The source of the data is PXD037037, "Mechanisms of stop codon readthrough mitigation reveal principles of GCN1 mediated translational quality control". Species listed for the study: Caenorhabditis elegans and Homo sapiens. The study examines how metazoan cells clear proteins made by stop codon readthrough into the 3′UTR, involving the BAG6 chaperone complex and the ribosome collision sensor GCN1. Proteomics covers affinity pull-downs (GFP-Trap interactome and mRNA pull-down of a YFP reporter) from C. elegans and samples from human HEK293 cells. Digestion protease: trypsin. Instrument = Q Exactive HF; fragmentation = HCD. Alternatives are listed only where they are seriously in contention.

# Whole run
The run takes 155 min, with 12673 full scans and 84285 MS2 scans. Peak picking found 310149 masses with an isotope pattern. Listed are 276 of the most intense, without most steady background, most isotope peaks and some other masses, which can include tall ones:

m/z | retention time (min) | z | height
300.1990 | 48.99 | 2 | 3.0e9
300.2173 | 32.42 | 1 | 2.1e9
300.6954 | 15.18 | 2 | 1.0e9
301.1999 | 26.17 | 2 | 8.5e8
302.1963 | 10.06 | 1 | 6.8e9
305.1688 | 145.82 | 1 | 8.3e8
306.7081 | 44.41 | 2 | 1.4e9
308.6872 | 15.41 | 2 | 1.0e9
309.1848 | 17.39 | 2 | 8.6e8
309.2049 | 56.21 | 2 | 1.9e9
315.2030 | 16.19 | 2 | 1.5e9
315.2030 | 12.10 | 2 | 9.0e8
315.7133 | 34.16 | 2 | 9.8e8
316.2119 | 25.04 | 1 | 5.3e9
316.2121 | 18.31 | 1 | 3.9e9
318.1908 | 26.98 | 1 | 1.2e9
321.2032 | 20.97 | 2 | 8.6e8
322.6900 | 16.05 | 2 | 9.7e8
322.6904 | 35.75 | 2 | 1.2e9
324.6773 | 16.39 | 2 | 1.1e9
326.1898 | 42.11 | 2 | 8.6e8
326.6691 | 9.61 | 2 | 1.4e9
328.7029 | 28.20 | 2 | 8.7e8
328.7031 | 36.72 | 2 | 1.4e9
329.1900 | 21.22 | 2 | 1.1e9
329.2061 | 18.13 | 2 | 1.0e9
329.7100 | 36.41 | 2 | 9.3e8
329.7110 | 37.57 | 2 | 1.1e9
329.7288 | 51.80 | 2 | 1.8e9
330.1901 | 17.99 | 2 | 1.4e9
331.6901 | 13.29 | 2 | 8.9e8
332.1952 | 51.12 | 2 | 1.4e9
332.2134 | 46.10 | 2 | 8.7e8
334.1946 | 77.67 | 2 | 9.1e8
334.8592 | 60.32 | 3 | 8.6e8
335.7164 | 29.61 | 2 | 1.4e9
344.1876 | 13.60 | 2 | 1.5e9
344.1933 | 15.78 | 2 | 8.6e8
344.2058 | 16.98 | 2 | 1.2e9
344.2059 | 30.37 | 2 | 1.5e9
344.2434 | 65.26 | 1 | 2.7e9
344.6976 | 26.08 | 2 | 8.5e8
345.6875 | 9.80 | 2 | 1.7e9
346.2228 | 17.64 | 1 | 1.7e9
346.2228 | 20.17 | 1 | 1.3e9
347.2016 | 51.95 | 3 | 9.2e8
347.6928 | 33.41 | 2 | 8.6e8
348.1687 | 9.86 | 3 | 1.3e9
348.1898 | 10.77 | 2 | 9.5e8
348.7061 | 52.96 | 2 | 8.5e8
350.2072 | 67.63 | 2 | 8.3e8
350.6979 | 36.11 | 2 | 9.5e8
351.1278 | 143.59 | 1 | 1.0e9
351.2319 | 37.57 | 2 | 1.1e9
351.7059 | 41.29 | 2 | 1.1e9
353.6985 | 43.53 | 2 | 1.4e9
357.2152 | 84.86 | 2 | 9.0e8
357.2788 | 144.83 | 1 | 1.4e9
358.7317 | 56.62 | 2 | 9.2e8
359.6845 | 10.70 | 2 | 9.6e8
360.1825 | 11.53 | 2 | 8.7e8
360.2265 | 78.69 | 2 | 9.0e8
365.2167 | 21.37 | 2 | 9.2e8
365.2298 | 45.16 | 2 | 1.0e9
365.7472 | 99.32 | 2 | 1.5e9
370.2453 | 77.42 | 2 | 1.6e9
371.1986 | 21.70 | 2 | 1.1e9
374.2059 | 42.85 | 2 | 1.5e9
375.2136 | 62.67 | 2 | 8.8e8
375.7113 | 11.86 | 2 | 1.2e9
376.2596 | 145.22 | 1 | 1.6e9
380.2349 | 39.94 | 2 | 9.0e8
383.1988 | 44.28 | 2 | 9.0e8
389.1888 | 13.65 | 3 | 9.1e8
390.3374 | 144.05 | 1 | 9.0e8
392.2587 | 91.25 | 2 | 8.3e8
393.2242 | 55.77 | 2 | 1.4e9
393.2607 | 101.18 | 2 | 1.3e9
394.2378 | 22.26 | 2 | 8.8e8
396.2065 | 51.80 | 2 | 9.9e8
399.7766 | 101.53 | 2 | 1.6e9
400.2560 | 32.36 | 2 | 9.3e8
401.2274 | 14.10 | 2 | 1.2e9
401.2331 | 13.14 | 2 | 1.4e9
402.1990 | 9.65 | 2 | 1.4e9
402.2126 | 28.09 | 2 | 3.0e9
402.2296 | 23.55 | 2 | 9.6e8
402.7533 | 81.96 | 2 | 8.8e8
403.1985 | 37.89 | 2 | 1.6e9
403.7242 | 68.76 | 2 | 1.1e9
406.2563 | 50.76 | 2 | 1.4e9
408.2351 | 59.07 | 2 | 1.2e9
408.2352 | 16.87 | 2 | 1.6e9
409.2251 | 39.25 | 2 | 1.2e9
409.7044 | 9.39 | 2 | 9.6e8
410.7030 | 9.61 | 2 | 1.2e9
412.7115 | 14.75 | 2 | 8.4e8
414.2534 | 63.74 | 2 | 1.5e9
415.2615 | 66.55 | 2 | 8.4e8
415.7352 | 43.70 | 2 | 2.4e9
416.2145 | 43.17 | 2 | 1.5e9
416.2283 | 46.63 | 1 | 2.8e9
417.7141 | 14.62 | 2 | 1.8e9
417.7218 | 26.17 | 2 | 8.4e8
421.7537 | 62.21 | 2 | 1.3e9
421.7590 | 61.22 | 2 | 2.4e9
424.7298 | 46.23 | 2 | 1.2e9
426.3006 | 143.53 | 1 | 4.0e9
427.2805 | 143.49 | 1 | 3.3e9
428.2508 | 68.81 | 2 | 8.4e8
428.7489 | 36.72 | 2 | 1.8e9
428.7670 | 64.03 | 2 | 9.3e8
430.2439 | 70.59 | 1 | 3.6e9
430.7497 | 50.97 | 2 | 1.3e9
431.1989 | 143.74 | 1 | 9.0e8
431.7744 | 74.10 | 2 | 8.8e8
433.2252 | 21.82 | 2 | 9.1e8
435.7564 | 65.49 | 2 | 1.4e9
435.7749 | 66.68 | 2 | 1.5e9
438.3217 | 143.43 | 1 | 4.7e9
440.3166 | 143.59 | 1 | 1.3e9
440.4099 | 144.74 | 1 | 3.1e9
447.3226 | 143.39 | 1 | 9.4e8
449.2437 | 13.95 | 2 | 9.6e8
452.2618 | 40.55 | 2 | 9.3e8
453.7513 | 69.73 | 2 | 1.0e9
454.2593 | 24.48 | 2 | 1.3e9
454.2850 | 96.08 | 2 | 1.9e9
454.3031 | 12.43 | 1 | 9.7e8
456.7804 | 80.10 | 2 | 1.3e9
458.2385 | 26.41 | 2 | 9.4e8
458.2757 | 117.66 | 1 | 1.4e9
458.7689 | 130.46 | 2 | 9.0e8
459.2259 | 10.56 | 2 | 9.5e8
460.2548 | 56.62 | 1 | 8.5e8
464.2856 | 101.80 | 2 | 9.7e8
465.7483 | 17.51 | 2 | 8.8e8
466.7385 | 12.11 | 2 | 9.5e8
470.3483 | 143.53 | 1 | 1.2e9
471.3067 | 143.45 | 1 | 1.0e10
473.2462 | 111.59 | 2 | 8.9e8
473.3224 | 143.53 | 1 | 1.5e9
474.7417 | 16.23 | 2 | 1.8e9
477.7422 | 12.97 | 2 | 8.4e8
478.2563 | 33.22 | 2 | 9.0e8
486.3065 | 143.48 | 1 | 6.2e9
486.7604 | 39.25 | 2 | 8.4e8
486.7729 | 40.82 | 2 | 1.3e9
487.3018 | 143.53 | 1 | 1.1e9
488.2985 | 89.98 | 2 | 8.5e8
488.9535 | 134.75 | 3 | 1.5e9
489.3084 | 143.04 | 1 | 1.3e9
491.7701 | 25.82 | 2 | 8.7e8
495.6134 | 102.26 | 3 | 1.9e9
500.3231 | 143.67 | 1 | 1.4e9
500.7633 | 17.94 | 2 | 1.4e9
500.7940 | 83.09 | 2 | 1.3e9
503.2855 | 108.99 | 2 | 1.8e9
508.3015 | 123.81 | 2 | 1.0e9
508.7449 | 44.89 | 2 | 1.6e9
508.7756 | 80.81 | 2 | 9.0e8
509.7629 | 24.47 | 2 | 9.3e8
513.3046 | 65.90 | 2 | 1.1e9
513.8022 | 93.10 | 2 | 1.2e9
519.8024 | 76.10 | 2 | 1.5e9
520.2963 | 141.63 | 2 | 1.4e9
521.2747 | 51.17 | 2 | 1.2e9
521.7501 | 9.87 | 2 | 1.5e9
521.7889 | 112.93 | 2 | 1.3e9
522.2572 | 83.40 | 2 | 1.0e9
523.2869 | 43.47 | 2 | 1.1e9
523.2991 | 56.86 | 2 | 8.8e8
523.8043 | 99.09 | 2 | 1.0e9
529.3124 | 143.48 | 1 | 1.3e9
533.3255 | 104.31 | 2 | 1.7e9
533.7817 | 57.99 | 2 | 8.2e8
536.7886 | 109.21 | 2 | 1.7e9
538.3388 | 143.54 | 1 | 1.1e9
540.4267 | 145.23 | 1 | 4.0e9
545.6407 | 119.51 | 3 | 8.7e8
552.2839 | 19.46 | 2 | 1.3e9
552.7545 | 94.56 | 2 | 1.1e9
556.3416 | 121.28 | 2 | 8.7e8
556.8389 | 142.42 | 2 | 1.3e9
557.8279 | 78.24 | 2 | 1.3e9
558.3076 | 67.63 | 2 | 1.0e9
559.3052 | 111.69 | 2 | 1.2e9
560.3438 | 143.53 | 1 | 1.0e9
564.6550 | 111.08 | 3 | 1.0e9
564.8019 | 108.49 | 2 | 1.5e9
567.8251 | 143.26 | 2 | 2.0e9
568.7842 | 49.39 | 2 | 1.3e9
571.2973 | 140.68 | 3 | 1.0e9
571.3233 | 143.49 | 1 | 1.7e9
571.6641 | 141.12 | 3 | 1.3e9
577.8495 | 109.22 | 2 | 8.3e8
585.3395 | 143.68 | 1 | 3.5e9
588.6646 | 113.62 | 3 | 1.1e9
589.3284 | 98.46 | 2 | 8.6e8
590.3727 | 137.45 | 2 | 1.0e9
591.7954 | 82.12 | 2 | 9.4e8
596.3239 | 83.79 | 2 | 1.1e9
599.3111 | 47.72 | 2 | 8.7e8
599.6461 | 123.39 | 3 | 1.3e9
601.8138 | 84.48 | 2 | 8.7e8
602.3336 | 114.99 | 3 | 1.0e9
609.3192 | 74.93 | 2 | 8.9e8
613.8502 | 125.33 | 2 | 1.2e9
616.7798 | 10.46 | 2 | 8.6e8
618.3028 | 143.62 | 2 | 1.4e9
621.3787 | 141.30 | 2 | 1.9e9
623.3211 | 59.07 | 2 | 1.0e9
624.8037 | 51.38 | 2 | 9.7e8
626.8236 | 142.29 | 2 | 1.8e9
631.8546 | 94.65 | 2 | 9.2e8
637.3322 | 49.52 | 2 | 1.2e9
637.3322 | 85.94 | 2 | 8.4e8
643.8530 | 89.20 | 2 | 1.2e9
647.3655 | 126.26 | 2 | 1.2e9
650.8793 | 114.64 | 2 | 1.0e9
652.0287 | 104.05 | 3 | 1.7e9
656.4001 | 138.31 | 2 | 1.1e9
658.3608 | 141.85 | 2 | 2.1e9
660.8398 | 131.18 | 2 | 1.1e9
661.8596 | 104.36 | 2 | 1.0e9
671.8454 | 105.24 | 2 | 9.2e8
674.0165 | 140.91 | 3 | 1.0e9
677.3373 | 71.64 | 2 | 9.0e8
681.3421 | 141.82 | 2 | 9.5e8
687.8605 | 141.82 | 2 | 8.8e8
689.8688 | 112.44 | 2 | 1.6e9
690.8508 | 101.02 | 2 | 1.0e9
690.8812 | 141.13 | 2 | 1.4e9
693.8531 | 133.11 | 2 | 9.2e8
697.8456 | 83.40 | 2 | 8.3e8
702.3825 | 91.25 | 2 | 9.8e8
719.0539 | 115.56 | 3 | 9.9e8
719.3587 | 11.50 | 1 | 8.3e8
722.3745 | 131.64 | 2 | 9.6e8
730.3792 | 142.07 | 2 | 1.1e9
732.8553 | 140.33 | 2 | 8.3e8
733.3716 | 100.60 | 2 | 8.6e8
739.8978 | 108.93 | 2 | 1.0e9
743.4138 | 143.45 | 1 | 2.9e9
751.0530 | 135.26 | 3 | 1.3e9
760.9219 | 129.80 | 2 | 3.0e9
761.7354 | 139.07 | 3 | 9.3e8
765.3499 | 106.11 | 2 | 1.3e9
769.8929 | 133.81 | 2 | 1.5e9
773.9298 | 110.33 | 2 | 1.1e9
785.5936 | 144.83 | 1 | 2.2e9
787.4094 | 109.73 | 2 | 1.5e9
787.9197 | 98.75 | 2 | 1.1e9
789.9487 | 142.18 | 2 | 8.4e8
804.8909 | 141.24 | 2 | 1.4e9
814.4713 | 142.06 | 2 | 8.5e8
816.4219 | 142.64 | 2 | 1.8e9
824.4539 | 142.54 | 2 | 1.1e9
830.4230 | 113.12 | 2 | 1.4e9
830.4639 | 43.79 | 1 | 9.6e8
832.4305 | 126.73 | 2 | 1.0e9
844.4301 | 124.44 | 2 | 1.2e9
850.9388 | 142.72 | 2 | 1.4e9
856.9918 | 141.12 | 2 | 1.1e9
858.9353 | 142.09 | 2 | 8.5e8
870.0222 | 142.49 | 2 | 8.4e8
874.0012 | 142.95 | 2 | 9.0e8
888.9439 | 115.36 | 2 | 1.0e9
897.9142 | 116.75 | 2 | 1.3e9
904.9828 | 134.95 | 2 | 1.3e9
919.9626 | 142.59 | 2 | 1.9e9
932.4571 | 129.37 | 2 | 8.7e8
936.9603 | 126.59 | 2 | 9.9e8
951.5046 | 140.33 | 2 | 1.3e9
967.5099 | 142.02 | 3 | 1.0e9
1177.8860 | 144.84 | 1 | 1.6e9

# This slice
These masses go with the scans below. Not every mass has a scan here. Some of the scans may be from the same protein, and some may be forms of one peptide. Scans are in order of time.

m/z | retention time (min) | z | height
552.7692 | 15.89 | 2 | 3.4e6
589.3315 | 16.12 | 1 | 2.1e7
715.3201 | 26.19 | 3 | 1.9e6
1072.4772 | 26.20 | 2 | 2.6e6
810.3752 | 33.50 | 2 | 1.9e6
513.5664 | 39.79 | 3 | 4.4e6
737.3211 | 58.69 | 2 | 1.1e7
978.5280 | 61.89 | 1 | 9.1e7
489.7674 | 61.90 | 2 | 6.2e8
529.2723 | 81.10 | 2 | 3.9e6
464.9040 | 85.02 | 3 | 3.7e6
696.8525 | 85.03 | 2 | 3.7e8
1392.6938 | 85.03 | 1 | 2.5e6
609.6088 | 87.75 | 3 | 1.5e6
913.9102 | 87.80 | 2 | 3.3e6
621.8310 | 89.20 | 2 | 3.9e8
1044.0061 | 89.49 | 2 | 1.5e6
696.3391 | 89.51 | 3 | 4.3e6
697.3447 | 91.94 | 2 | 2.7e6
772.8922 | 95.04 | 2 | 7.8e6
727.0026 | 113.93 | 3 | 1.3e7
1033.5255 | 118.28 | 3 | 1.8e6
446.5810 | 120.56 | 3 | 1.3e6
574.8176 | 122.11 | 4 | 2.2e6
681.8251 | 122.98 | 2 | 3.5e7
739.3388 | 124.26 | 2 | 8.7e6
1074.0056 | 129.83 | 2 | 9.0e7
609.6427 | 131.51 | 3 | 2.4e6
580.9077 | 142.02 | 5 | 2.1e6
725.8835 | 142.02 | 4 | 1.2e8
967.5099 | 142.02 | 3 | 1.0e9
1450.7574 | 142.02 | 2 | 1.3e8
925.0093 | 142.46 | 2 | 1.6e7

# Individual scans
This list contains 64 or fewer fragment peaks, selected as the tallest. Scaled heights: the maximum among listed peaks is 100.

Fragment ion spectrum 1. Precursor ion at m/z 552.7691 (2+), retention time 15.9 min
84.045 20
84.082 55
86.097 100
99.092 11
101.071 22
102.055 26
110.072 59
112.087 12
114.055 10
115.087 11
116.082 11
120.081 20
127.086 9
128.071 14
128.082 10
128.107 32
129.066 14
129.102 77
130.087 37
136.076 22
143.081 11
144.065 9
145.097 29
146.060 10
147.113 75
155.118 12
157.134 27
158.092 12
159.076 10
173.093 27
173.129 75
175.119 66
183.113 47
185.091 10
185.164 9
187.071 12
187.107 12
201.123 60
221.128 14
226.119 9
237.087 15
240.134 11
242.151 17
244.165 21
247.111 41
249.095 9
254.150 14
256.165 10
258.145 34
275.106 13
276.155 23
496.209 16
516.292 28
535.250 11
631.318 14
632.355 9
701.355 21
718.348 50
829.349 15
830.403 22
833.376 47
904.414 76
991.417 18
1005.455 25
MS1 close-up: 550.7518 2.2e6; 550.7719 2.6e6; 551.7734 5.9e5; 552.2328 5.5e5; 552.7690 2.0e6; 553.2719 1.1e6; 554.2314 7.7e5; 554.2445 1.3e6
Best match: VTADSDQNVR
Est. probability: 0.99
Peak annotations: 84.045 (Imm-Q-NH3); 101.071 (Imm-Q); 112.087 (Imm-R-NH3); 158.092 (y1-NH3); 173.129 (a2); 175.119 (y1); 183.113 (b2-H2O); 201.123 (b2); 244.165 (a3); 254.150 (b3-H2O); 516.292 (y4); 631.318 (y5); 718.348 (y6); 833.376 (y7); 904.414 (y8); 1005.455 (y9)

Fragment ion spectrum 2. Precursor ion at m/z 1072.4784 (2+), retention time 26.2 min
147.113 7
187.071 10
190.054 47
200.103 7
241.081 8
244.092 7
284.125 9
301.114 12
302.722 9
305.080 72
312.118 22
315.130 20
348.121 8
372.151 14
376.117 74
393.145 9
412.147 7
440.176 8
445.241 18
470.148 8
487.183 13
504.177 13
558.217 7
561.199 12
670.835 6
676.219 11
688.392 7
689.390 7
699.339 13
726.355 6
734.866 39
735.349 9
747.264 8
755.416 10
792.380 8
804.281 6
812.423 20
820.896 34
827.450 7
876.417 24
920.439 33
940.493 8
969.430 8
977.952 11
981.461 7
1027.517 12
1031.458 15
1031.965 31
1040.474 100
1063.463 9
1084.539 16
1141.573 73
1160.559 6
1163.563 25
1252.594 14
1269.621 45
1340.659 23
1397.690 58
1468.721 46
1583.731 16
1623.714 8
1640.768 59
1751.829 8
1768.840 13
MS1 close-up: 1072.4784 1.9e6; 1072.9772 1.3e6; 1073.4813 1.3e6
Best match: [Acetyl]-M[Oxidation]DAQGDAGAQGGSQGGPRPSNK
Est. probability: 0.99
Peak annotations: 147.113 (y1); 187.071 (internal DA); 190.054 (b1); 200.103 (internal AQ); 241.081 (b2-CH4SO); 244.092 (internal GDA); 301.114 (internal QGD); 305.080 (b2); 312.118 (b3-CH4SO); 315.130 (internal DAQ); 348.121 (a3); 372.151 (internal DAQG); 376.117 (b3); 440.176 (b4-CH4SO); 445.241 (y4); 504.177 (b4); 561.199 (b5); 670.835 (y14²⁺); 676.219 (b6); 699.339 (y15²⁺); 726.355 (y16-NH3²⁺); 734.866 (y16²⁺); 747.264 (b7); 755.416 (y7); 792.380 (y17²⁺); 804.281 (b8); 812.423 (y8); 820.896 (y18²⁺); 876.417 (y19-NH3²⁺); 920.439 (y20²⁺); 940.493 (y9); 969.430 (y21-NH3²⁺); 977.952 (y21²⁺); 1027.517 (y10); 1040.474 (precursor-CH4SO²⁺); 1063.463 (precursor-H2O²⁺); 1084.539 (y11); 1141.573 (y12); 1252.594 (y13-NH3); 1269.621 (y13); 1340.659 (y14); 1397.690 (y15); 1468.721 (y16); 1583.731 (y17); 1640.768 (y18); 1751.829 (y19-NH3); 1768.840 (y19)

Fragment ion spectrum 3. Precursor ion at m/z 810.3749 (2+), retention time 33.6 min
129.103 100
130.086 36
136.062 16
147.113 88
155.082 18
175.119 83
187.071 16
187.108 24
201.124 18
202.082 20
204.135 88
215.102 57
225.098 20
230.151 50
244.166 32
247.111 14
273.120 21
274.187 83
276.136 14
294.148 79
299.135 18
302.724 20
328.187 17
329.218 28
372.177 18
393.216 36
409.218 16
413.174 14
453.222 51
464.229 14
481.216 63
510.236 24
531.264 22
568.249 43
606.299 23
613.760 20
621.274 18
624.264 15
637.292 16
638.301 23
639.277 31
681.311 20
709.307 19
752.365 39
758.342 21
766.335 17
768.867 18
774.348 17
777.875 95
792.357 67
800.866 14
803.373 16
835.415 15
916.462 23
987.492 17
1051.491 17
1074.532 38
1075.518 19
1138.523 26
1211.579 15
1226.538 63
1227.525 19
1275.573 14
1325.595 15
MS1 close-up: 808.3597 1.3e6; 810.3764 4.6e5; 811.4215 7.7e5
Best match: SGGAAHSALTEEDVM[Oxidation]K isolated at M+1
Est. probability: 0.99
Peak annotations: 129.103 (y1-H2O); 130.086 (y1-NH3); 147.113 (y1); 202.082 (b3); 230.151 (y2-CH4SO); 273.120 (b4); 276.136 (y2-H2O); 294.148 (y2); 329.218 (y3-CH4SO); 393.216 (y3); 409.218 (internal HSAL); 453.222 (a6); 481.216 (b6); 568.249 (b7); 606.299 (y11-CH4SO²⁺); 613.760 (b13²⁺); 621.274 (b8-H2O); 637.292 (y5); 638.301 (y11²⁺); 639.277 (b8); 752.365 (b9); 766.335 (y6); 777.875 (precursor-CH4SO²⁺); 800.866 (precursor-H2O²⁺); 803.373 (y7-CH4SO); 835.415 (b10-H2O); 916.462 (y8-CH4SO); 1051.491 (y9); 1074.532 (y10-CH4SO); 1138.523 (y10); 1226.538 (b13); 1275.573 (y11); 1325.595 (b14)

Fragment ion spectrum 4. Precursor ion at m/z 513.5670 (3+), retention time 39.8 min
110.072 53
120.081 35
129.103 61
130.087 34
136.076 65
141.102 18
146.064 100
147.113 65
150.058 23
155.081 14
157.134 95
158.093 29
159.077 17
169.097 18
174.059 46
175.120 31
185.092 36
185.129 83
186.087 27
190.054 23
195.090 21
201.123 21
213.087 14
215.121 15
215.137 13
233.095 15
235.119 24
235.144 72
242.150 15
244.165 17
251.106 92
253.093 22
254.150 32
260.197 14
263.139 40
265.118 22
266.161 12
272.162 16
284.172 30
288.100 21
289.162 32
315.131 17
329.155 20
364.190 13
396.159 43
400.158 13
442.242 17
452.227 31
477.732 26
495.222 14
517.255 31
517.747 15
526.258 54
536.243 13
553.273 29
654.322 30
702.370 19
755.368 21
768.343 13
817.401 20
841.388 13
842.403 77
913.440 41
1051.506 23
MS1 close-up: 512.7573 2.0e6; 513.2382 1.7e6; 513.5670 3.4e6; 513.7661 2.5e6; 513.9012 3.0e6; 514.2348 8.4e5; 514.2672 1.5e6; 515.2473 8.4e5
Best match: [Acetyl]-MNAEPHDFRDHK
Est. probability: 0.99
Peak annotations: 110.072 (Imm-H); 120.081 (Imm-F); 129.103 (y1-H2O); 130.087 (y1-NH3); 146.064 (a1); 147.113 (y1); 174.059 (b1); 266.161 (y2-H2O); 284.172 (y2); 288.100 (b2); 315.131 (internal NAE); 477.732 (y7²⁺); 517.255 (y8-H2O²⁺); 517.747 (y8-NH3²⁺); 526.258 (y8²⁺); 702.370 (y5); 768.343 (internal PHDFRD); 817.401 (y6); 1051.506 (y8)

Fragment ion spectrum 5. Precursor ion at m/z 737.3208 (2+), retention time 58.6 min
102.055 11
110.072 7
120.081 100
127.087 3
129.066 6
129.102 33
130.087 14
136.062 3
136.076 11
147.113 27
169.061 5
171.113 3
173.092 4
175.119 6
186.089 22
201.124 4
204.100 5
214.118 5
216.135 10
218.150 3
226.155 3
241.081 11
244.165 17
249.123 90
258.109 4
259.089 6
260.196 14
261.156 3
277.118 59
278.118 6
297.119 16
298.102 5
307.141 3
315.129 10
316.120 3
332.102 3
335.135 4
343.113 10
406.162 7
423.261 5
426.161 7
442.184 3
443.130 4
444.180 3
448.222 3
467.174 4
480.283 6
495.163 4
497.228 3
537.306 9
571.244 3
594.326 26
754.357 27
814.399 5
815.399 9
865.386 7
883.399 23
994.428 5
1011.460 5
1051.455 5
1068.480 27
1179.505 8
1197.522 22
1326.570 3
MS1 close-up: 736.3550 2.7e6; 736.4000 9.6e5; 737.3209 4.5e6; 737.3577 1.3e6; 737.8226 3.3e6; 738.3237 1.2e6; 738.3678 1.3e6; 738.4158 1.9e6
Best match: FEEGQEC[Carbamidomethyl]GGGYLK
Est. probability: 0.99
Peak annotations: 102.055 (Imm-E); 120.081 (Imm-F); 129.102 (y1-H2O); 130.087 (y1-NH3); 136.076 (Imm-Y); 147.113 (y1); 186.089 (internal GQ); 249.123 (a2); 258.109 (internal QE); 260.196 (y2); 277.118 (b2); 297.119 (internal EGQ-H2O); 315.129 (internal EGQ); 332.102 (internal C[Carbamidomethyl]GGG); 335.135 (internal GGGY); 406.162 (b3); 423.261 (y3); 480.283 (y4); 497.228 (y9-H2O²⁺); 537.306 (y5); 594.326 (y6); 754.357 (y7); 865.386 (y8-H2O); 883.399 (y8); 994.428 (y9-NH3); 1011.460 (y9); 1051.455 (y10-NH3); 1068.480 (y10); 1179.505 (y11-H2O); 1197.522 (y11); 1326.570 (y12)

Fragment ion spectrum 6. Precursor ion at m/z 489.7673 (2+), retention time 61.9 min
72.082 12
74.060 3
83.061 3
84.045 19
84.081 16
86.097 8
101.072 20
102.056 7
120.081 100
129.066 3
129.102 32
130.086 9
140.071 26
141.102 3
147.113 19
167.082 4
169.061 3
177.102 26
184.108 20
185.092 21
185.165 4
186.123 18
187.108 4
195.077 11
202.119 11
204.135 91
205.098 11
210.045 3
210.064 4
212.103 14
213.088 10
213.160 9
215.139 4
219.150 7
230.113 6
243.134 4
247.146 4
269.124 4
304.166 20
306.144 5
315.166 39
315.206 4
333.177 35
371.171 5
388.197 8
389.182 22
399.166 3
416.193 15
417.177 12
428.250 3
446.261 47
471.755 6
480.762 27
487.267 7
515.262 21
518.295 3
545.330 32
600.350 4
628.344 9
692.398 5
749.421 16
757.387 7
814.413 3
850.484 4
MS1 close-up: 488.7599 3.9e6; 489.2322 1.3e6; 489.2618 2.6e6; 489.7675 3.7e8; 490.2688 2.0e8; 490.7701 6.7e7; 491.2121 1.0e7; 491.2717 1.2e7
Best match: QTGFVLEGK
Est. probability: 0.99
Peak annotations: 72.082 (Imm-V); 74.060 (Imm-T); 84.045 (Imm-E-H2O); 84.081 (Imm-K-NH3); 86.097 (Imm-L/I); 101.072 (a1); 102.056 (Imm-E); 120.081 (Imm-F); 129.102 (y1-H2O); 130.086 (y1-NH3); 147.113 (y1); 177.102 (internal GF-CO); 185.165 (internal VL-CO); 186.123 (y2-H2O); 187.108 (y2-NH3); 202.119 (a2); 204.135 (y2); 205.098 (internal GF); 212.103 (b2-H2O); 213.088 (b2-NH3); 213.160 (internal VL); 215.139 (internal LE-CO); 219.150 (internal FV-CO); 230.113 (b2); 243.134 (internal LE); 247.146 (internal FV); 269.124 (b3-H2O); 304.166 (internal GFV); 306.144 (internal TGF); 315.166 (y3-H2O); 333.177 (y3); 416.193 (b4-H2O); 417.177 (b4-NH3); 428.250 (y4-H2O); 446.261 (y4); 480.762 (precursor-H2O²⁺); 515.262 (b5-H2O); 545.330 (y5); 628.344 (b6-H2O); 692.398 (y6); 749.421 (y7); 757.387 (b7-H2O); 814.413 (b8-H2O)

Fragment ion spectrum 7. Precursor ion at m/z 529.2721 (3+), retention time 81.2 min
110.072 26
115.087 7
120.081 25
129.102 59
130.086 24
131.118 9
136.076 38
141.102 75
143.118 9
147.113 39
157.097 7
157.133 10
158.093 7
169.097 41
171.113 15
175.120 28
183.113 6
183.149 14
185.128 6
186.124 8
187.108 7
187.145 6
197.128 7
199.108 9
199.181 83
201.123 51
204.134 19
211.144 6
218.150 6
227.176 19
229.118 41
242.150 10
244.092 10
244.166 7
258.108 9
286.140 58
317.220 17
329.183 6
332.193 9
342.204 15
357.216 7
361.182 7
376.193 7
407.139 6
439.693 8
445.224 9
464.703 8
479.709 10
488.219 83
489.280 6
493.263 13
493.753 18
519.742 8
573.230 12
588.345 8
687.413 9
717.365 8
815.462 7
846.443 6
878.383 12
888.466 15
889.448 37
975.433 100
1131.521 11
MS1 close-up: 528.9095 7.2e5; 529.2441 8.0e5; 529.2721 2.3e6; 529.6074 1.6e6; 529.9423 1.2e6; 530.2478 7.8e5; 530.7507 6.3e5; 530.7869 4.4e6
Best match: LIDIGVPC[Carbamidomethyl]NN[Deamidated]KGER
Est. probability: 0.60
Alternative assignments: LIDIGVPC[Carbamidomethyl]N[Deamidated]NKGER (0.35)
The site of the modification is ambiguous.
Peak annotations (first sequence): 158.093 (y1-NH3); 175.120 (y1); 199.181 (a2); 227.176 (b2); 286.140 (internal DIG); 342.204 (b3); 361.182 (y3); 439.693 (y7²⁺); 479.709 (y8-NH3²⁺); 488.219 (y8²⁺); 489.280 (y4); 878.383 (y7); 975.433 (y8); 1131.521 (y10)

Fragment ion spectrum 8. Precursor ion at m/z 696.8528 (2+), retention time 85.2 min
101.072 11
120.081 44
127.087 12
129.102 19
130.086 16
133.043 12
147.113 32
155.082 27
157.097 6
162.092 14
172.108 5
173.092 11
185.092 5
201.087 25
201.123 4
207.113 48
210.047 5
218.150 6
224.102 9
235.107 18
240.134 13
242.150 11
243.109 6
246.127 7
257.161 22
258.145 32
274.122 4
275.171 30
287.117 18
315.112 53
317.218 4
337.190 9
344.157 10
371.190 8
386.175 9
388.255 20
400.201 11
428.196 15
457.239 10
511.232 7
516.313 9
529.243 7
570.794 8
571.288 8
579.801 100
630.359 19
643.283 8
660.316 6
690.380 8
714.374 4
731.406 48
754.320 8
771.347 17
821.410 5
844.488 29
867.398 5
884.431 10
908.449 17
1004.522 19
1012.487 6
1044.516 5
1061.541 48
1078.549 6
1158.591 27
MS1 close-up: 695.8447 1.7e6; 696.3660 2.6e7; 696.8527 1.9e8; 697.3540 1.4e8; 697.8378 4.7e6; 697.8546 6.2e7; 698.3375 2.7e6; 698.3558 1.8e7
Best match: FSPGC[Carbamidomethyl]LTNQIQK
Est. probability: 0.99
Peak annotations: 101.072 (Imm-Q); 120.081 (Imm-F); 127.087 (internal PG-CO); 129.102 (y1-H2O); 130.086 (y1-NH3); 133.043 (Imm-C(cam)); 147.113 (y1); 155.082 (internal PG); 157.097 (internal SP-CO); 185.092 (internal SP); 207.113 (a2); 235.107 (b2); 242.150 (internal QI); 243.109 (internal NQ); 246.127 (internal C[Carbamidomethyl]L-CO); 257.161 (y2-H2O); 258.145 (y2-NH3); 274.122 (internal C[Carbamidomethyl]L); 275.171 (y2); 315.112 (internal PGC[Carbamidomethyl]); 344.157 (internal TNQ); 388.255 (y3); 428.196 (internal PGC[Carbamidomethyl]L); 457.239 (internal LTNQ); 516.313 (y4); 529.243 (internal PGC[Carbamidomethyl]LT); 570.794 (y10-H2O²⁺); 571.288 (y10-NH3²⁺); 579.801 (y10²⁺); 630.359 (y5); 643.283 (internal PGC[Carbamidomethyl]LTN); 714.374 (y6-NH3); 731.406 (y6); 844.488 (y7); 1004.522 (y8); 1044.516 (y9-NH3); 1061.541 (y9); 1158.591 (y10)

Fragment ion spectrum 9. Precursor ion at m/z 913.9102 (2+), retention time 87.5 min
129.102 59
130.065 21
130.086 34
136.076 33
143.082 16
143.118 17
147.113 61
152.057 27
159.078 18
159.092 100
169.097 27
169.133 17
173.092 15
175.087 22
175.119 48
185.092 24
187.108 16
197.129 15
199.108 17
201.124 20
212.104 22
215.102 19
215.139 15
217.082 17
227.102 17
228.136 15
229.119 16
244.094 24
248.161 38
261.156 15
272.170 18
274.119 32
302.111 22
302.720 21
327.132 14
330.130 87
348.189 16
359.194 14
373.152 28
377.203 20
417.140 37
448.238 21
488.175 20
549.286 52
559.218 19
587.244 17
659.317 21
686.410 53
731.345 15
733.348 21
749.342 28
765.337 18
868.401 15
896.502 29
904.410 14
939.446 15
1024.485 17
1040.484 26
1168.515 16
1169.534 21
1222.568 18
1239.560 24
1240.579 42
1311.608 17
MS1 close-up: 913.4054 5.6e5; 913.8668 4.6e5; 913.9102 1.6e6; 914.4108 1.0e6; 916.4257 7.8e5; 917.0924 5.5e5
Best match: VDDWAAETATW[Dioxidation]TAETK
Est. probability: 0.90
Peak annotations: 129.102 (y1-H2O); 130.086 (y1-NH3); 147.113 (y1); 159.092 (Imm-W); 187.108 (a2); 215.102 (b2); 248.161 (y2); 330.130 (b3); 359.194 (y3-H2O); 373.152 (internal DWA); 377.203 (y3); 417.140 (internal DDW); 448.238 (y4); 488.175 (internal DDWA); 549.286 (y5); 587.244 (b5); 749.342 (y13²⁺); 868.401 (y7); 939.446 (y8); 1040.484 (y9); 1169.534 (y10); 1222.568 (y11-H2O); 1240.579 (y11); 1311.608 (y12)

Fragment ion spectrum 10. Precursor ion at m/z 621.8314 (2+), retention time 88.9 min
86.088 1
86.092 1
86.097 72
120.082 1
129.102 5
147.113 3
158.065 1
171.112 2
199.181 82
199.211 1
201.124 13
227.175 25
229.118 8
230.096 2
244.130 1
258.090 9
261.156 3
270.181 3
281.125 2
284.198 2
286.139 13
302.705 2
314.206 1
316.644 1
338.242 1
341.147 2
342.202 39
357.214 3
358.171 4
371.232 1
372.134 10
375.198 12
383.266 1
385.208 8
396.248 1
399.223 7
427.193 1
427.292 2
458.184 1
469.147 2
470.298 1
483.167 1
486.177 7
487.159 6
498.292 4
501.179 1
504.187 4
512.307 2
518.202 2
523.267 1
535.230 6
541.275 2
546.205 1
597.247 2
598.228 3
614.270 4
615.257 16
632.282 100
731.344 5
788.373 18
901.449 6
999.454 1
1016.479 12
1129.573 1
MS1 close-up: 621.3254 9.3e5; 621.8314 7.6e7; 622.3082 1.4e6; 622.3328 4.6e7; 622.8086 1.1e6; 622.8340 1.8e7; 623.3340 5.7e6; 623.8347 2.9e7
Best match: LIDIGVPC[Carbamidomethyl]NNK
Est. probability: 0.99
Peak annotations: 86.097 (Imm-L/I); 129.102 (y1-H2O); 147.113 (y1); 171.112 (internal IG); 199.181 (a2); 201.124 (internal ID-CO); 227.175 (b2); 229.118 (internal ID); 230.096 (internal PC[Carbamidomethyl]-CO); 244.130 (y2-NH3); 258.090 (internal PC[Carbamidomethyl]); 261.156 (y2); 270.181 (internal IGV); 286.139 (internal DIG); 314.206 (a3); 316.644 (y5²⁺); 342.202 (b3); 358.171 (y3-NH3); 372.134 (internal PC[Carbamidomethyl]N); 375.198 (y3); 385.208 (internal DIGV); 399.223 (internal IDIG); 486.177 (internal PC[Carbamidomethyl]NN); 512.307 (b5); 518.202 (y4-NH3); 535.230 (y4); 615.257 (y5-NH3); 632.282 (y5); 731.344 (y6); 788.373 (y7); 901.449 (y8); 999.454 (y9-NH3); 1016.479 (y9); 1129.573 (y10)

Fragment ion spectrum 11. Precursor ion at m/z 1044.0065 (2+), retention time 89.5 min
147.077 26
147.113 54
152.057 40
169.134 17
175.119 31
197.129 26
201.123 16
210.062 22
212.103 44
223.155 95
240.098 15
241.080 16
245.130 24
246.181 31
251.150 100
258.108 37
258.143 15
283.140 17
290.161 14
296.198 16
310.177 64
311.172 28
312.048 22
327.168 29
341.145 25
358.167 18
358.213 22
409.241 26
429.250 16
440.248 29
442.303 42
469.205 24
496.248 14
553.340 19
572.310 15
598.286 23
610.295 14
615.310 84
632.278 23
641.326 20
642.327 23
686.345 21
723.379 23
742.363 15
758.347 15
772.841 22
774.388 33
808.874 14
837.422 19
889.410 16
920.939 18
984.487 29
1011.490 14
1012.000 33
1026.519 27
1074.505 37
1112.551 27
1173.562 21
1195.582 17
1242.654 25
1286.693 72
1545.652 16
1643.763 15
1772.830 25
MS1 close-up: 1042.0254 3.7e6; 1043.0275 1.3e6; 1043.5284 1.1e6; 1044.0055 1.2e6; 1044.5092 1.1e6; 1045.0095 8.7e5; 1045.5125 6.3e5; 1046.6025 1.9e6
Best match: HLGSTNLNFQM[Oxidation]QQYVYK
Est. probability: 0.99
Peak annotations: 147.113 (y1); 223.155 (a2); 251.150 (b2); 258.143 (internal LGS); 290.161 (b3-H2O); 310.177 (y2); 409.241 (y3); 496.248 (b5); 572.310 (y4); 610.295 (b6); 723.379 (b7); 758.347 (b13²⁺); 837.422 (b8); 889.410 (b15²⁺); 984.487 (b9); 1012.000 (precursor-CH4SO²⁺); 1112.551 (b10); 1195.582 (b11-CH4SO)

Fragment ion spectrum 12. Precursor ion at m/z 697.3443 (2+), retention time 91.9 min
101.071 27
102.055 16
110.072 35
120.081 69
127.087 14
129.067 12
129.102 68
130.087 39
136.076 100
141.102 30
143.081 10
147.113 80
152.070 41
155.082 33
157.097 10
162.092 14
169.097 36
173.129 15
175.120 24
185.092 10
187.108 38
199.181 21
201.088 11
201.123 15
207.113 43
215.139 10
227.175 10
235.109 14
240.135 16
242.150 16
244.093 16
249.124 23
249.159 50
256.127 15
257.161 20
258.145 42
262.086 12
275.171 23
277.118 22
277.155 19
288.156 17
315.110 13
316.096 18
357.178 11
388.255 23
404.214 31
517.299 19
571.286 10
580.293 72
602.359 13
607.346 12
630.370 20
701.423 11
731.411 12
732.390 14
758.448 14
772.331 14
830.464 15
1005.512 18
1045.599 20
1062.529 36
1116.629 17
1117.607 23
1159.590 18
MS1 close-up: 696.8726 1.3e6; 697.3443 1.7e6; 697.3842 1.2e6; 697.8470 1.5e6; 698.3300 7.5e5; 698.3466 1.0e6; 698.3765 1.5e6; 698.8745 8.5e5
Against scan 8, the neutral mass is about 0.98 Da heavier. The peaks in common include that scan's b2, y1, y2 and y3. Shifted by that mass: scan 8's y4 to 517.299, y6 to 732.390, y8 to 1005.512, y9 to 1062.529, y10 to 1159.590.
Best match: FSPGC[Carbamidomethyl]LTNQ[Deamidated]IQK
Est. probability: 0.80
Alternative assignments: FSPGC[Carbamidomethyl]LTN[Deamidated]QIQK (0.15)
The site of the modification is ambiguous.
Peak annotations (first sequence): 101.071 (Imm-Q); 120.081 (Imm-F); 129.102 (y1-H2O); 130.087 (y1-NH3); 147.113 (y1); 207.113 (a2); 235.109 (b2); 257.161 (y2-H2O); 258.145 (y2-NH3); 275.171 (y2); 357.178 (internal NQ[Deamidated]I); 388.255 (y3); 517.299 (y4); 571.286 (y10-H2O²⁺); 580.293 (y10²⁺); 732.390 (y6); 1005.512 (y8); 1062.529 (y9); 1159.590 (y10)

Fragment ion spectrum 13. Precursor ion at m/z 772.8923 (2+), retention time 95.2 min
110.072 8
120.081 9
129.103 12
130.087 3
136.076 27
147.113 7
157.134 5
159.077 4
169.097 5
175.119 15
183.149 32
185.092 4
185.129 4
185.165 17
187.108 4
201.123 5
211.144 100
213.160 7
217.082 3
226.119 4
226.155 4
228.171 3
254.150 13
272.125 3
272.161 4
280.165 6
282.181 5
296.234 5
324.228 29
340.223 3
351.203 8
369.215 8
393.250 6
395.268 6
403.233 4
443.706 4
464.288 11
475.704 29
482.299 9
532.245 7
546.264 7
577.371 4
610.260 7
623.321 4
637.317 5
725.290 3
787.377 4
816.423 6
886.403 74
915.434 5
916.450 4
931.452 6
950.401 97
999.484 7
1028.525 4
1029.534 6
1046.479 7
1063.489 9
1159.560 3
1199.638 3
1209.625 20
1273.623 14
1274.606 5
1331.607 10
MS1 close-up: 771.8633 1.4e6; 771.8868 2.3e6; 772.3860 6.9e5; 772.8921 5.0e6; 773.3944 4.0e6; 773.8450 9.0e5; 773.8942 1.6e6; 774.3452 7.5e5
Best match: ASIPLIPQDM[Oxidation]SGGSR
Est. probability: 0.99
Peak annotations: 159.077 (b2); 175.119 (y1); 254.150 (b3-H2O); 272.161 (b3); 324.228 (internal IPL); 351.203 (b4-H2O); 369.215 (b4); 443.706 (y9-CH4SO²⁺); 464.288 (b5-H2O); 475.704 (y9²⁺); 482.299 (b5); 532.245 (y10²⁺); 546.264 (y6-CH4SO); 577.371 (b6-H2O); 610.260 (y6); 637.317 (y12²⁺); 725.290 (y7); 886.403 (y9-CH4SO); 950.401 (y9); 999.484 (y10-CH4SO); 1063.489 (y10); 1209.625 (y12-CH4SO); 1273.623 (y12)

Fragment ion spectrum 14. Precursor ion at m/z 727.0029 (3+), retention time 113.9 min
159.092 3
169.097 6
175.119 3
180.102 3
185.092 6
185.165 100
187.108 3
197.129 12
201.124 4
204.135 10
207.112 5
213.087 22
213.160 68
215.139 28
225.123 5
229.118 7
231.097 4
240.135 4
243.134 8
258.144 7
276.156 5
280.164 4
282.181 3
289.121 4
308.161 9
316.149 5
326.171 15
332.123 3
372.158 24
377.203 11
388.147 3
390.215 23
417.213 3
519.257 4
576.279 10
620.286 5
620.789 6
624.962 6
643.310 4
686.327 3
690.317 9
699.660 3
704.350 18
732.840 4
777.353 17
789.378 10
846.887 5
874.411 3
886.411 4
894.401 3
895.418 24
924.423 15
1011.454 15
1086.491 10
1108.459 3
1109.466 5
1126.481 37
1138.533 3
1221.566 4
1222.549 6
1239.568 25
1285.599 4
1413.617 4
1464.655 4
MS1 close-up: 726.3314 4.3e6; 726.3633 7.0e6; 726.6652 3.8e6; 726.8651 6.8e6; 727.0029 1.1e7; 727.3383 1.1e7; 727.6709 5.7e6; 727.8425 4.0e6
Best match: no confident match

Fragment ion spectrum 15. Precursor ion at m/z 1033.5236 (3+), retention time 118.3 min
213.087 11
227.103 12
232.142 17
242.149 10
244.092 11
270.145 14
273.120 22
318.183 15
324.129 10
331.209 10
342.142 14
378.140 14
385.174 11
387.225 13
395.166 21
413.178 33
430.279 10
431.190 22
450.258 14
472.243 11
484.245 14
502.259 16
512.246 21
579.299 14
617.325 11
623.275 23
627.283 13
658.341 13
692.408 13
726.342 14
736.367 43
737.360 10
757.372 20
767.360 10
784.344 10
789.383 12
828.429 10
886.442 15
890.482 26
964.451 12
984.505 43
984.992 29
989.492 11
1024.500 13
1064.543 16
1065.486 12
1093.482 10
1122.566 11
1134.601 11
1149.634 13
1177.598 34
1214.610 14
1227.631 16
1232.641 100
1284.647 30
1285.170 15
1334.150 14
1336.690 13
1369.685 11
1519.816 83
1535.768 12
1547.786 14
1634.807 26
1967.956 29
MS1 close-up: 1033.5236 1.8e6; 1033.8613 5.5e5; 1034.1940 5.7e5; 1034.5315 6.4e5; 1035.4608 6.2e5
Best match: SAGGSAVDVSTVVPVHSSDIPASSPTIETTTK isolated at M+1
Est. probability: 0.90
Peak annotations: 273.120 (b4); 342.142 (b5-H2O); 387.225 (internal VSTV); 413.178 (b6-H2O); 431.190 (b6); 450.258 (y4); 512.246 (b7-H2O); 579.299 (y5); 623.275 (internal PVHSSD); 627.283 (b8-H2O); 726.342 (b9-H2O); 886.442 (y17²⁺); 890.482 (y8); 984.505 (y19²⁺); 1064.543 (y10); 1177.598 (y23²⁺); 1214.610 (y12-H2O); 1227.631 (b14); 1232.641 (y12); 1284.647 (y25²⁺); 1369.685 (y27²⁺); 1547.786 (y15); 1634.807 (y16); 1967.956 (y19)

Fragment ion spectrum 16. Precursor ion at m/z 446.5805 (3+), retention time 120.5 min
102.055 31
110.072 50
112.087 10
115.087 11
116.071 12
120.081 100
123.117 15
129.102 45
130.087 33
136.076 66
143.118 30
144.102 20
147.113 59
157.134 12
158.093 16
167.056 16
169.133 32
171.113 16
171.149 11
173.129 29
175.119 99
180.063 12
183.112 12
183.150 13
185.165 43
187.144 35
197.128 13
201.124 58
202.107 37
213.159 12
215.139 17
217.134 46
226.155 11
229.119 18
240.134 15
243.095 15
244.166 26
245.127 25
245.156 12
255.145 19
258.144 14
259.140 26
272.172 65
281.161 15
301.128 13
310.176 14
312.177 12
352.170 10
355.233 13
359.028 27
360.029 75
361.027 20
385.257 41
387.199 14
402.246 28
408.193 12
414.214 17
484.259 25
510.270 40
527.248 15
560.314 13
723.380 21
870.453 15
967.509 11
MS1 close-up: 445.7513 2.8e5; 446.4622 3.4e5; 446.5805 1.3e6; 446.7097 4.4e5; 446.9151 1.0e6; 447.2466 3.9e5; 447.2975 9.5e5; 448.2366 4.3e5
Best match: LSGLPFYLHYK
Est. probability: 0.98
Peak annotations: 110.072 (Imm-H); 120.081 (Imm-F); 129.102 (y1-H2O); 130.087 (y1-NH3); 136.076 (Imm-Y); 147.113 (y1); 173.129 (a2); 183.112 (b2-H2O); 201.124 (b2); 240.134 (b3-H2O); 258.144 (b3); 310.176 (y2); 408.193 (internal PFY); 414.214 (internal YLH); 484.259 (y7²⁺); 560.314 (y4); 723.380 (y5); 870.453 (y6); 967.509 (y7)

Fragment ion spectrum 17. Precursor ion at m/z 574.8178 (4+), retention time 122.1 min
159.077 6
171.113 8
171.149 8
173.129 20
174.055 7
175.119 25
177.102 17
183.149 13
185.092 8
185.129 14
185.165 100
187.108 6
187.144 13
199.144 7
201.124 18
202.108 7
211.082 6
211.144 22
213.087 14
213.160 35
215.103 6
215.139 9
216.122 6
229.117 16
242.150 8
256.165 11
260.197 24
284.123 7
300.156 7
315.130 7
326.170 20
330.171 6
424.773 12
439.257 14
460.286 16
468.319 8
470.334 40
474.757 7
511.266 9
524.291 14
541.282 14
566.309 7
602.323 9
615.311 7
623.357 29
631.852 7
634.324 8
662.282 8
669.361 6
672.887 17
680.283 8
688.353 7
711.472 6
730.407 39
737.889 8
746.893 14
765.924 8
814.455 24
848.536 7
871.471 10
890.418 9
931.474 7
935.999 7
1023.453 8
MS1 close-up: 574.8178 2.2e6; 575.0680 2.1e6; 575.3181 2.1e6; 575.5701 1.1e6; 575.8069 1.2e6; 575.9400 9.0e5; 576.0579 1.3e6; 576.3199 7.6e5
Best match: AIAAVENPADVVVVSARPYAQR
Est. probability: 0.99
Peak annotations: 175.119 (y1); 185.129 (b2); 242.150 (internal AAV); 256.165 (b3); 284.123 (internal PAD); 300.156 (internal AVE); 474.757 (y8²⁺); 524.291 (y9²⁺); 623.357 (y11²⁺); 634.324 (y5); 669.361 (b7); 672.887 (y12²⁺); 730.407 (y13²⁺); 765.924 (y14²⁺); 814.455 (y15²⁺); 871.471 (y16²⁺); 931.474 (y8-NH3); 935.999 (y17²⁺)

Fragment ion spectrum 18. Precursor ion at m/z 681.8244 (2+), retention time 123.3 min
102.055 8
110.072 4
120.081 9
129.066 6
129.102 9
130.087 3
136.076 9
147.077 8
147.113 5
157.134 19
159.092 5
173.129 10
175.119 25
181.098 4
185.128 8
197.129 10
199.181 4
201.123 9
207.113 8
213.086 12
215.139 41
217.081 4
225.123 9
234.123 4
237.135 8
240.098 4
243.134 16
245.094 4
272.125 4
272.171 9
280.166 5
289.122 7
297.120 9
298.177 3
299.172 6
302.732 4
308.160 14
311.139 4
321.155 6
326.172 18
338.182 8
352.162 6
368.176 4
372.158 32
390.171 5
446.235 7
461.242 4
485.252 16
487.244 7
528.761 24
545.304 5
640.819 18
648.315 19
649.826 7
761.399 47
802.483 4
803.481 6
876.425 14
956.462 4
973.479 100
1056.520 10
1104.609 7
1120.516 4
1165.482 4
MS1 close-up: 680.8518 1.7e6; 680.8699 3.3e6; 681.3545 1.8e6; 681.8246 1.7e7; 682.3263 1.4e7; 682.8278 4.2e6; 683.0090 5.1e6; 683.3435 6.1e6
Best match: EIM[Oxidation]PDLYFYR
Est. probability: 0.99
Peak annotations: 102.055 (a1); 120.081 (Imm-F); 136.076 (Imm-Y); 175.119 (y1); 213.086 (internal PD); 215.139 (a2); 225.123 (b2-H2O); 243.134 (b2); 245.094 (internal M[Oxidation]P); 311.139 (internal YF); 321.155 (y2-NH3); 326.172 (b3-CH4SO); 338.182 (y2); 372.158 (b3-H2O); 390.171 (b3); 485.252 (y3); 487.244 (y7²⁺); 648.315 (y4); 649.826 (precursor-CH4SO²⁺); 761.399 (y5); 876.425 (y6); 956.462 (y7-NH3); 973.479 (y7); 1056.520 (y8-CH4SO); 1120.516 (y8)

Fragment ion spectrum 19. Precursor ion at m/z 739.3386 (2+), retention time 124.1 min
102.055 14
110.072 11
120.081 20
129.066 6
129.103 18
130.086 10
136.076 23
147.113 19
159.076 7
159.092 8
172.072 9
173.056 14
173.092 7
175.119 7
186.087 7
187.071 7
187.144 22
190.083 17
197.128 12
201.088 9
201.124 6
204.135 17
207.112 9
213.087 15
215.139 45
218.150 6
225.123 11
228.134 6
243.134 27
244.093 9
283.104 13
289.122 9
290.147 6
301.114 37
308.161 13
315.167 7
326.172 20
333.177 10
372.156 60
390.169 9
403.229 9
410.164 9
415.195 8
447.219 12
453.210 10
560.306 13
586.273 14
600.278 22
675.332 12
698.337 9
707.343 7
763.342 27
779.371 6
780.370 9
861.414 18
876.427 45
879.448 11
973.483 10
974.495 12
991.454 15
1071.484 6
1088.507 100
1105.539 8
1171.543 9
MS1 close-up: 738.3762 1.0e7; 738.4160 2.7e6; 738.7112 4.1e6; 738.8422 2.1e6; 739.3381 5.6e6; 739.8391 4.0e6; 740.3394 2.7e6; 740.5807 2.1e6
Compared with scan 18, the neutral mass is about 115.03 Da heavier. Recurring here: scan 18's b2 and b3. Shifted by that mass: scan 18's y1 to 290.147 (y2 here), y2 to 453.210 (y3 here), y3 to 600.278 (y4 here), y4 to 763.342 (y5 here), y5 to 876.427 (y6 here).
Best match: EIM[Oxidation]PDLYFYRD
Est. probability: 0.99
Peak annotations: 102.055 (a1); 120.081 (Imm-F); 136.076 (Imm-Y); 213.087 (internal PD); 215.139 (a2); 225.123 (b2-H2O); 243.134 (b2); 290.147 (y2); 326.172 (b3-CH4SO); 372.156 (b3-H2O); 390.169 (b3); 453.210 (y3); 600.278 (y4); 707.343 (precursor-CH4SO²⁺); 763.342 (y5); 876.427 (y6); 991.454 (y7); 1071.484 (y8-NH3); 1088.507 (y8); 1171.543 (y9-CH4SO)

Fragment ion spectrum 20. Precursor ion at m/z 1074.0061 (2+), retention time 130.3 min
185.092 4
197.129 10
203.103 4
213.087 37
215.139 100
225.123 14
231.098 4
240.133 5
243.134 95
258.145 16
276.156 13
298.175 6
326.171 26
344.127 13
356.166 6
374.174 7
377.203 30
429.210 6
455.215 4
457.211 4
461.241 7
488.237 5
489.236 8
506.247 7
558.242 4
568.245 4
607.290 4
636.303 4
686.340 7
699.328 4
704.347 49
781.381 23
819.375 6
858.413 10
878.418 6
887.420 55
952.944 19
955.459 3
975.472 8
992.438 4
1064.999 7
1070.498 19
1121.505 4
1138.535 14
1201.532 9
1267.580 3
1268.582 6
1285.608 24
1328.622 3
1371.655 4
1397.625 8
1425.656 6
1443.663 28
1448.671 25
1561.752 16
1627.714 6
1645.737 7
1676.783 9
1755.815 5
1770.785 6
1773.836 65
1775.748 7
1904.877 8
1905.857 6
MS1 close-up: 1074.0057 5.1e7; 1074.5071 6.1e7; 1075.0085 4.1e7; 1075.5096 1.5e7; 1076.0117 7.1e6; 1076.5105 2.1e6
Best match: EIMPDLYFYRDPTETEK
Est. probability: 0.99
Peak annotations: 185.092 (internal PD-CO); 203.103 (internal TE-CO); 213.087 (internal PD); 215.139 (a2); 225.123 (b2-H2O); 231.098 (internal TE); 243.134 (b2); 258.145 (y2-H2O); 276.156 (y2); 326.171 (internal PDL); 344.127 (internal MPD); 356.166 (b3-H2O); 374.174 (b3); 377.203 (y3); 457.211 (internal IMPD); 488.237 (y8²⁺); 489.236 (internal PDLY); 506.247 (y4); 558.242 (internal PTETE); 568.245 (b5-H2O); 607.290 (y5); 636.303 (internal PDLYF); 686.340 (y6-H2O); 704.347 (y6); 781.381 (y12²⁺); 819.375 (y7); 878.418 (y14-H2O²⁺); 887.420 (y14²⁺); 952.944 (y15²⁺); 975.472 (y8); 992.438 (b16-NH3²⁺); 1064.999 (precursor-H2O²⁺); 1121.505 (y9-NH3); 1138.535 (y9); 1268.582 (y10-NH3); 1285.608 (y10); 1425.656 (b11-H2O); 1443.663 (b11); 1448.671 (y11); 1561.752 (y12); 1676.783 (y13); 1755.815 (y14-H2O); 1773.836 (y14); 1904.877 (y15)

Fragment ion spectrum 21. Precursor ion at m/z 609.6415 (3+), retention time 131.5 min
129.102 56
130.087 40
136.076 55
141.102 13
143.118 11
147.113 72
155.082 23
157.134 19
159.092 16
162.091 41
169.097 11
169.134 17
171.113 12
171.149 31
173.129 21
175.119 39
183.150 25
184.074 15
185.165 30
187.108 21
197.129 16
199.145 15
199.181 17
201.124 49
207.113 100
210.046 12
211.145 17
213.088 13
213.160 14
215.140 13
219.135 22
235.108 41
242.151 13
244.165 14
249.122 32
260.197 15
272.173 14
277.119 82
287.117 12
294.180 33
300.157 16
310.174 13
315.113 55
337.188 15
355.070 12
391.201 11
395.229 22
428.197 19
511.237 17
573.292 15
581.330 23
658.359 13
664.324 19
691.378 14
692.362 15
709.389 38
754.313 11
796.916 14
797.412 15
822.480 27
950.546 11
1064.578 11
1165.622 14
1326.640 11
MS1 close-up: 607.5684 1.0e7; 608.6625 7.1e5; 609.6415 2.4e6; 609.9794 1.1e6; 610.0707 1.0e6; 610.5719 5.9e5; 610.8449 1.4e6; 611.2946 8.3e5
Compared with scan 8, the neutral mass is about 434.21 Da heavier. The peaks in common include scan 8's b2 and y1. Moved by the same mass, divided by the ion's charge: that scan's y2 to 709.389 (y5 here), y3 to 822.480 (y6 here), y5 to 1064.578 (y8 here), y6 to 1165.622 (y9 here), y10²⁺ to 796.916 (y13²⁺ here).
Best match: FSPGC[Carbamidomethyl]LTNQIQK[Carboxymethyl]TFK
Est. probability: 0.75
Peak annotations: 129.102 (y1-H2O); 130.087 (y1-NH3); 147.113 (y1); 207.113 (a2); 235.108 (b2); 294.180 (y2); 315.113 (internal PGC[Carbamidomethyl]); 395.229 (y3); 428.197 (internal PGC[Carbamidomethyl]L); 581.330 (y4); 691.378 (y5-H2O); 692.362 (y5-NH3); 709.389 (y5); 796.916 (y13²⁺); 797.412 (y13²⁺+i); 822.480 (y6); 1064.578 (y8); 1165.622 (y9)

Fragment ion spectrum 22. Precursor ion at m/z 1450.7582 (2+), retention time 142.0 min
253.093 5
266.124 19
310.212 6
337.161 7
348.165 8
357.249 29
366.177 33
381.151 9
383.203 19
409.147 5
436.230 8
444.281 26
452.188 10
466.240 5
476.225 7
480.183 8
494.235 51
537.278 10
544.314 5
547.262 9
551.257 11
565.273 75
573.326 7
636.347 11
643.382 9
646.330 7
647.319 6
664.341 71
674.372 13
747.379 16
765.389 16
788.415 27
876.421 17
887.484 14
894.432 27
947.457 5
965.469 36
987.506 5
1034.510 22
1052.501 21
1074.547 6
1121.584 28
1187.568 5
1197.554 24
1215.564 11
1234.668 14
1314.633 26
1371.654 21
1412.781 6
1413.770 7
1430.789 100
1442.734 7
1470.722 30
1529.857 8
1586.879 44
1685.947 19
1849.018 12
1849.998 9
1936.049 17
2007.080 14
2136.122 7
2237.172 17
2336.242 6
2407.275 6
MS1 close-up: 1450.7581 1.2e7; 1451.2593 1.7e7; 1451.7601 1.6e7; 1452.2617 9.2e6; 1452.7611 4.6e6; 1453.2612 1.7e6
Best match: IDHQAVTEASYVGVPVISFVNTESPLK
Est. probability: 0.99
Peak annotations: 253.093 (internal DH); 266.124 (internal HQ); 310.212 (internal PVI); 337.161 (internal HQA); 348.165 (b3-H2O); 357.249 (y3); 366.177 (b3); 381.151 (internal DHQ); 436.230 (internal HQAV); 444.281 (y4); 452.188 (internal DHQA); 466.240 (a4); 476.225 (b4-H2O); 494.235 (b4); 537.278 (a5); 544.314 (internal PVISF); 547.262 (b5-H2O); 565.273 (b5); 573.326 (y5); 636.347 (a6); 643.382 (internal PVISFV); 646.330 (b6-H2O); 647.319 (b6-NH3); 664.341 (b6); 674.372 (y6); 747.379 (b7-H2O); 765.389 (b7); 788.415 (y7); 876.421 (b8-H2O); 887.484 (y8); 894.432 (b8); 947.457 (b9-H2O); 965.469 (b9); 1052.501 (b10); 1121.584 (y10); 1187.568 (a11); 1197.554 (b11-H2O); 1215.564 (b11); 1234.668 (y11); 1314.633 (b12); 1371.654 (b13); 1412.781 (y13-H2O); 1413.770 (y13-NH3); 1430.789 (y13); 1442.734 (a14); 1470.722 (b14); 1529.857 (y14); 1586.879 (y15); 1685.947 (y16); 1849.018 (y17); 1936.049 (y18); 2007.080 (y19); 2136.122 (y20); 2237.172 (y21); 2336.242 (y22); 2407.275 (y23)

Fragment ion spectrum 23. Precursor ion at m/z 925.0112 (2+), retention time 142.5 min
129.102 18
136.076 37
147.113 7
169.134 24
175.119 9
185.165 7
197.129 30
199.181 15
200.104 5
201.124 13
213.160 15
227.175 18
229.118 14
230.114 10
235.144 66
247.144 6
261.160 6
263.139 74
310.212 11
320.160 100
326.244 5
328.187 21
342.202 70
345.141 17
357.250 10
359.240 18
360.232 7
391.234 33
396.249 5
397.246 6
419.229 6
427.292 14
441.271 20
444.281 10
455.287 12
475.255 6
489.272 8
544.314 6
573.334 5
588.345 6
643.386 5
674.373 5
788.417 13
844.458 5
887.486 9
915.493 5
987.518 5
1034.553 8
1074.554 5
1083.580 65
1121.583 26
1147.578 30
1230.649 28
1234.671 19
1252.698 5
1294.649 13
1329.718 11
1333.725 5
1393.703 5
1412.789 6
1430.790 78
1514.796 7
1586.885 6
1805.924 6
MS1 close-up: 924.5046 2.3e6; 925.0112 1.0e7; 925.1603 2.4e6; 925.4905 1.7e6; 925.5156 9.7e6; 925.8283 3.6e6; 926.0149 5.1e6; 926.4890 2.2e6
Compared with scan 22, the neutral mass is about 1051.49 Da lighter. Shared peaks include scan 22's y4, y6, y7, y8, y10, y11, y13 and y15. Shifted by that mass: that scan's b12 to 263.139 (b2 here), b13 to 320.160 (b3 here), b14 to 419.229 (b4 here).
Best match: YVGVPVISFVNTESPLK
Est. probability: 0.99
Peak annotations: 129.102 (y1-H2O); 136.076 (Imm-Y); 147.113 (y1); 169.134 (internal VP-CO); 185.165 (internal VI-CO); 197.129 (internal VP); 201.124 (internal IS); 213.160 (internal VI); 235.144 (a2); 247.144 (internal FV); 263.139 (b2); 310.212 (internal PVI); 320.160 (b3); 345.141 (internal NTE); 357.250 (y3); 391.234 (a4); 397.246 (internal PVIS); 419.229 (b4); 444.281 (y4); 544.314 (internal PVISF); 643.386 (internal PVISFV); 674.373 (y6); 788.417 (y7); 887.486 (y8); 1034.553 (y9); 1121.583 (y10); 1234.671 (y11); 1333.725 (y12); 1412.789 (y13-H2O); 1430.790 (y13); 1586.885 (y15)

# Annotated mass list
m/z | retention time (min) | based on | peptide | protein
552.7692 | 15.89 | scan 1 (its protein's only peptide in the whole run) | VTADSDQNVR | vacl-14 (rests on one peptide)
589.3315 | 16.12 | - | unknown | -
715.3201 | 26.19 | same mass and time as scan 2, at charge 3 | [Acetyl]-M[Oxidation]DAQGDAGAQGGSQGGPRPSNK | snb-1
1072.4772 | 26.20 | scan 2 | [Acetyl]-M[Oxidation]DAQGDAGAQGGSQGGPRPSNK | snb-1
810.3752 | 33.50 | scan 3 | SGGAAHSALTEEDVM[Oxidation]K isolated at M+1 | rps-0
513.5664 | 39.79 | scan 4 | [Acetyl]-MNAEPHDFRDHK | HIG1 domain-containing protein (O01257)
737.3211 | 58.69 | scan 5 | FEEGQEC[Carbamidomethyl]GGGYLK | cnx-1
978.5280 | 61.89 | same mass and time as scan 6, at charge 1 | QTGFVLEGK | rps-0
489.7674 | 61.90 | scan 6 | QTGFVLEGK | rps-0
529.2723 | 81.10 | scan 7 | LIDIGVPC[Carbamidomethyl]NN[Deamidated]KGER (site uncertain) | rps-0
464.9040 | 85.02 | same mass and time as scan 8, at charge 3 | FSPGC[Carbamidomethyl]LTNQIQK | rps-0
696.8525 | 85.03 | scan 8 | FSPGC[Carbamidomethyl]LTNQIQK | rps-0
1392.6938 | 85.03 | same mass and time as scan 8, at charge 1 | FSPGC[Carbamidomethyl]LTNQIQK | rps-0
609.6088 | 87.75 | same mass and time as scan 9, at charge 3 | VDDWAAETATW[Dioxidation]TAETK | rps-0
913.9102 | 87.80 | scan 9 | VDDWAAETATW[Dioxidation]TAETK | rps-0
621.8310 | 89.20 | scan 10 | LIDIGVPC[Carbamidomethyl]NNK | rps-0
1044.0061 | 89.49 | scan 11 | HLGSTNLNFQM[Oxidation]QQYVYK | rps-0
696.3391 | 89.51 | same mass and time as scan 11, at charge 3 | HLGSTNLNFQM[Oxidation]QQYVYK | rps-0
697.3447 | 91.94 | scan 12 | FSPGC[Carbamidomethyl]LTNQ[Deamidated]IQK (site uncertain) | rps-0
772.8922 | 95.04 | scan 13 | ASIPLIPQDM[Oxidation]SGGSR | HIG1 domain-containing protein (O01257)
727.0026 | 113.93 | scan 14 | unknown | -
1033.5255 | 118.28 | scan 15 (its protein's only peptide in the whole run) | SAGGSAVDVSTVVPVHSSDIPASSPTIETTTK isolated at M+1 | nssp-41 (rests on one peptide)
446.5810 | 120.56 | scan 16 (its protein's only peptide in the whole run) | LSGLPFYLHYK | C31H1.5 (rests on one peptide)
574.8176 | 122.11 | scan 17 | AIAAVENPADVVVVSARPYAQR | rps-0
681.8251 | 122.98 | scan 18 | EIM[Oxidation]PDLYFYR | rps-0
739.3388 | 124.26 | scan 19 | EIM[Oxidation]PDLYFYRD | rps-0
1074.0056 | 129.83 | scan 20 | EIMPDLYFYRDPTETEK | rps-0
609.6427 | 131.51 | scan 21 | FSPGC[Carbamidomethyl]LTNQIQK[Carboxymethyl]TFK (uncertain) | rps-0, if the peptide is right
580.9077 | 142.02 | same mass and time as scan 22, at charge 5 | IDHQAVTEASYVGVPVISFVNTESPLK | rps-0
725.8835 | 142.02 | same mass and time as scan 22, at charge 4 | IDHQAVTEASYVGVPVISFVNTESPLK | rps-0
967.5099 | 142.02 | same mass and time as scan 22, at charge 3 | IDHQAVTEASYVGVPVISFVNTESPLK | rps-0
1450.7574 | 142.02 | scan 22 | IDHQAVTEASYVGVPVISFVNTESPLK | rps-0
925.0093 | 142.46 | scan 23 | YVGVPVISFVNTESPLK | rps-0

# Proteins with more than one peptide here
- Scans 3, 6, 7, 8, 9, 10, 11, 12, 17, 18, 19, 20, 22 and 23: 13 peptides of Small ribosomal subunit protein uS2 (rps-0, P46769). These scans cover residues 2-17, 24-40, 64-85, 103-114, 129-169, 192-217 and 247-262 of its 276 residues. Scan 21 may belong here too.
- Scans 4 and 13: 2 peptides of HIG1 domain-containing protein (CELE_T20D3.6, O01257). These scans cover residues 1-12 and 26-40 of its 144 residues.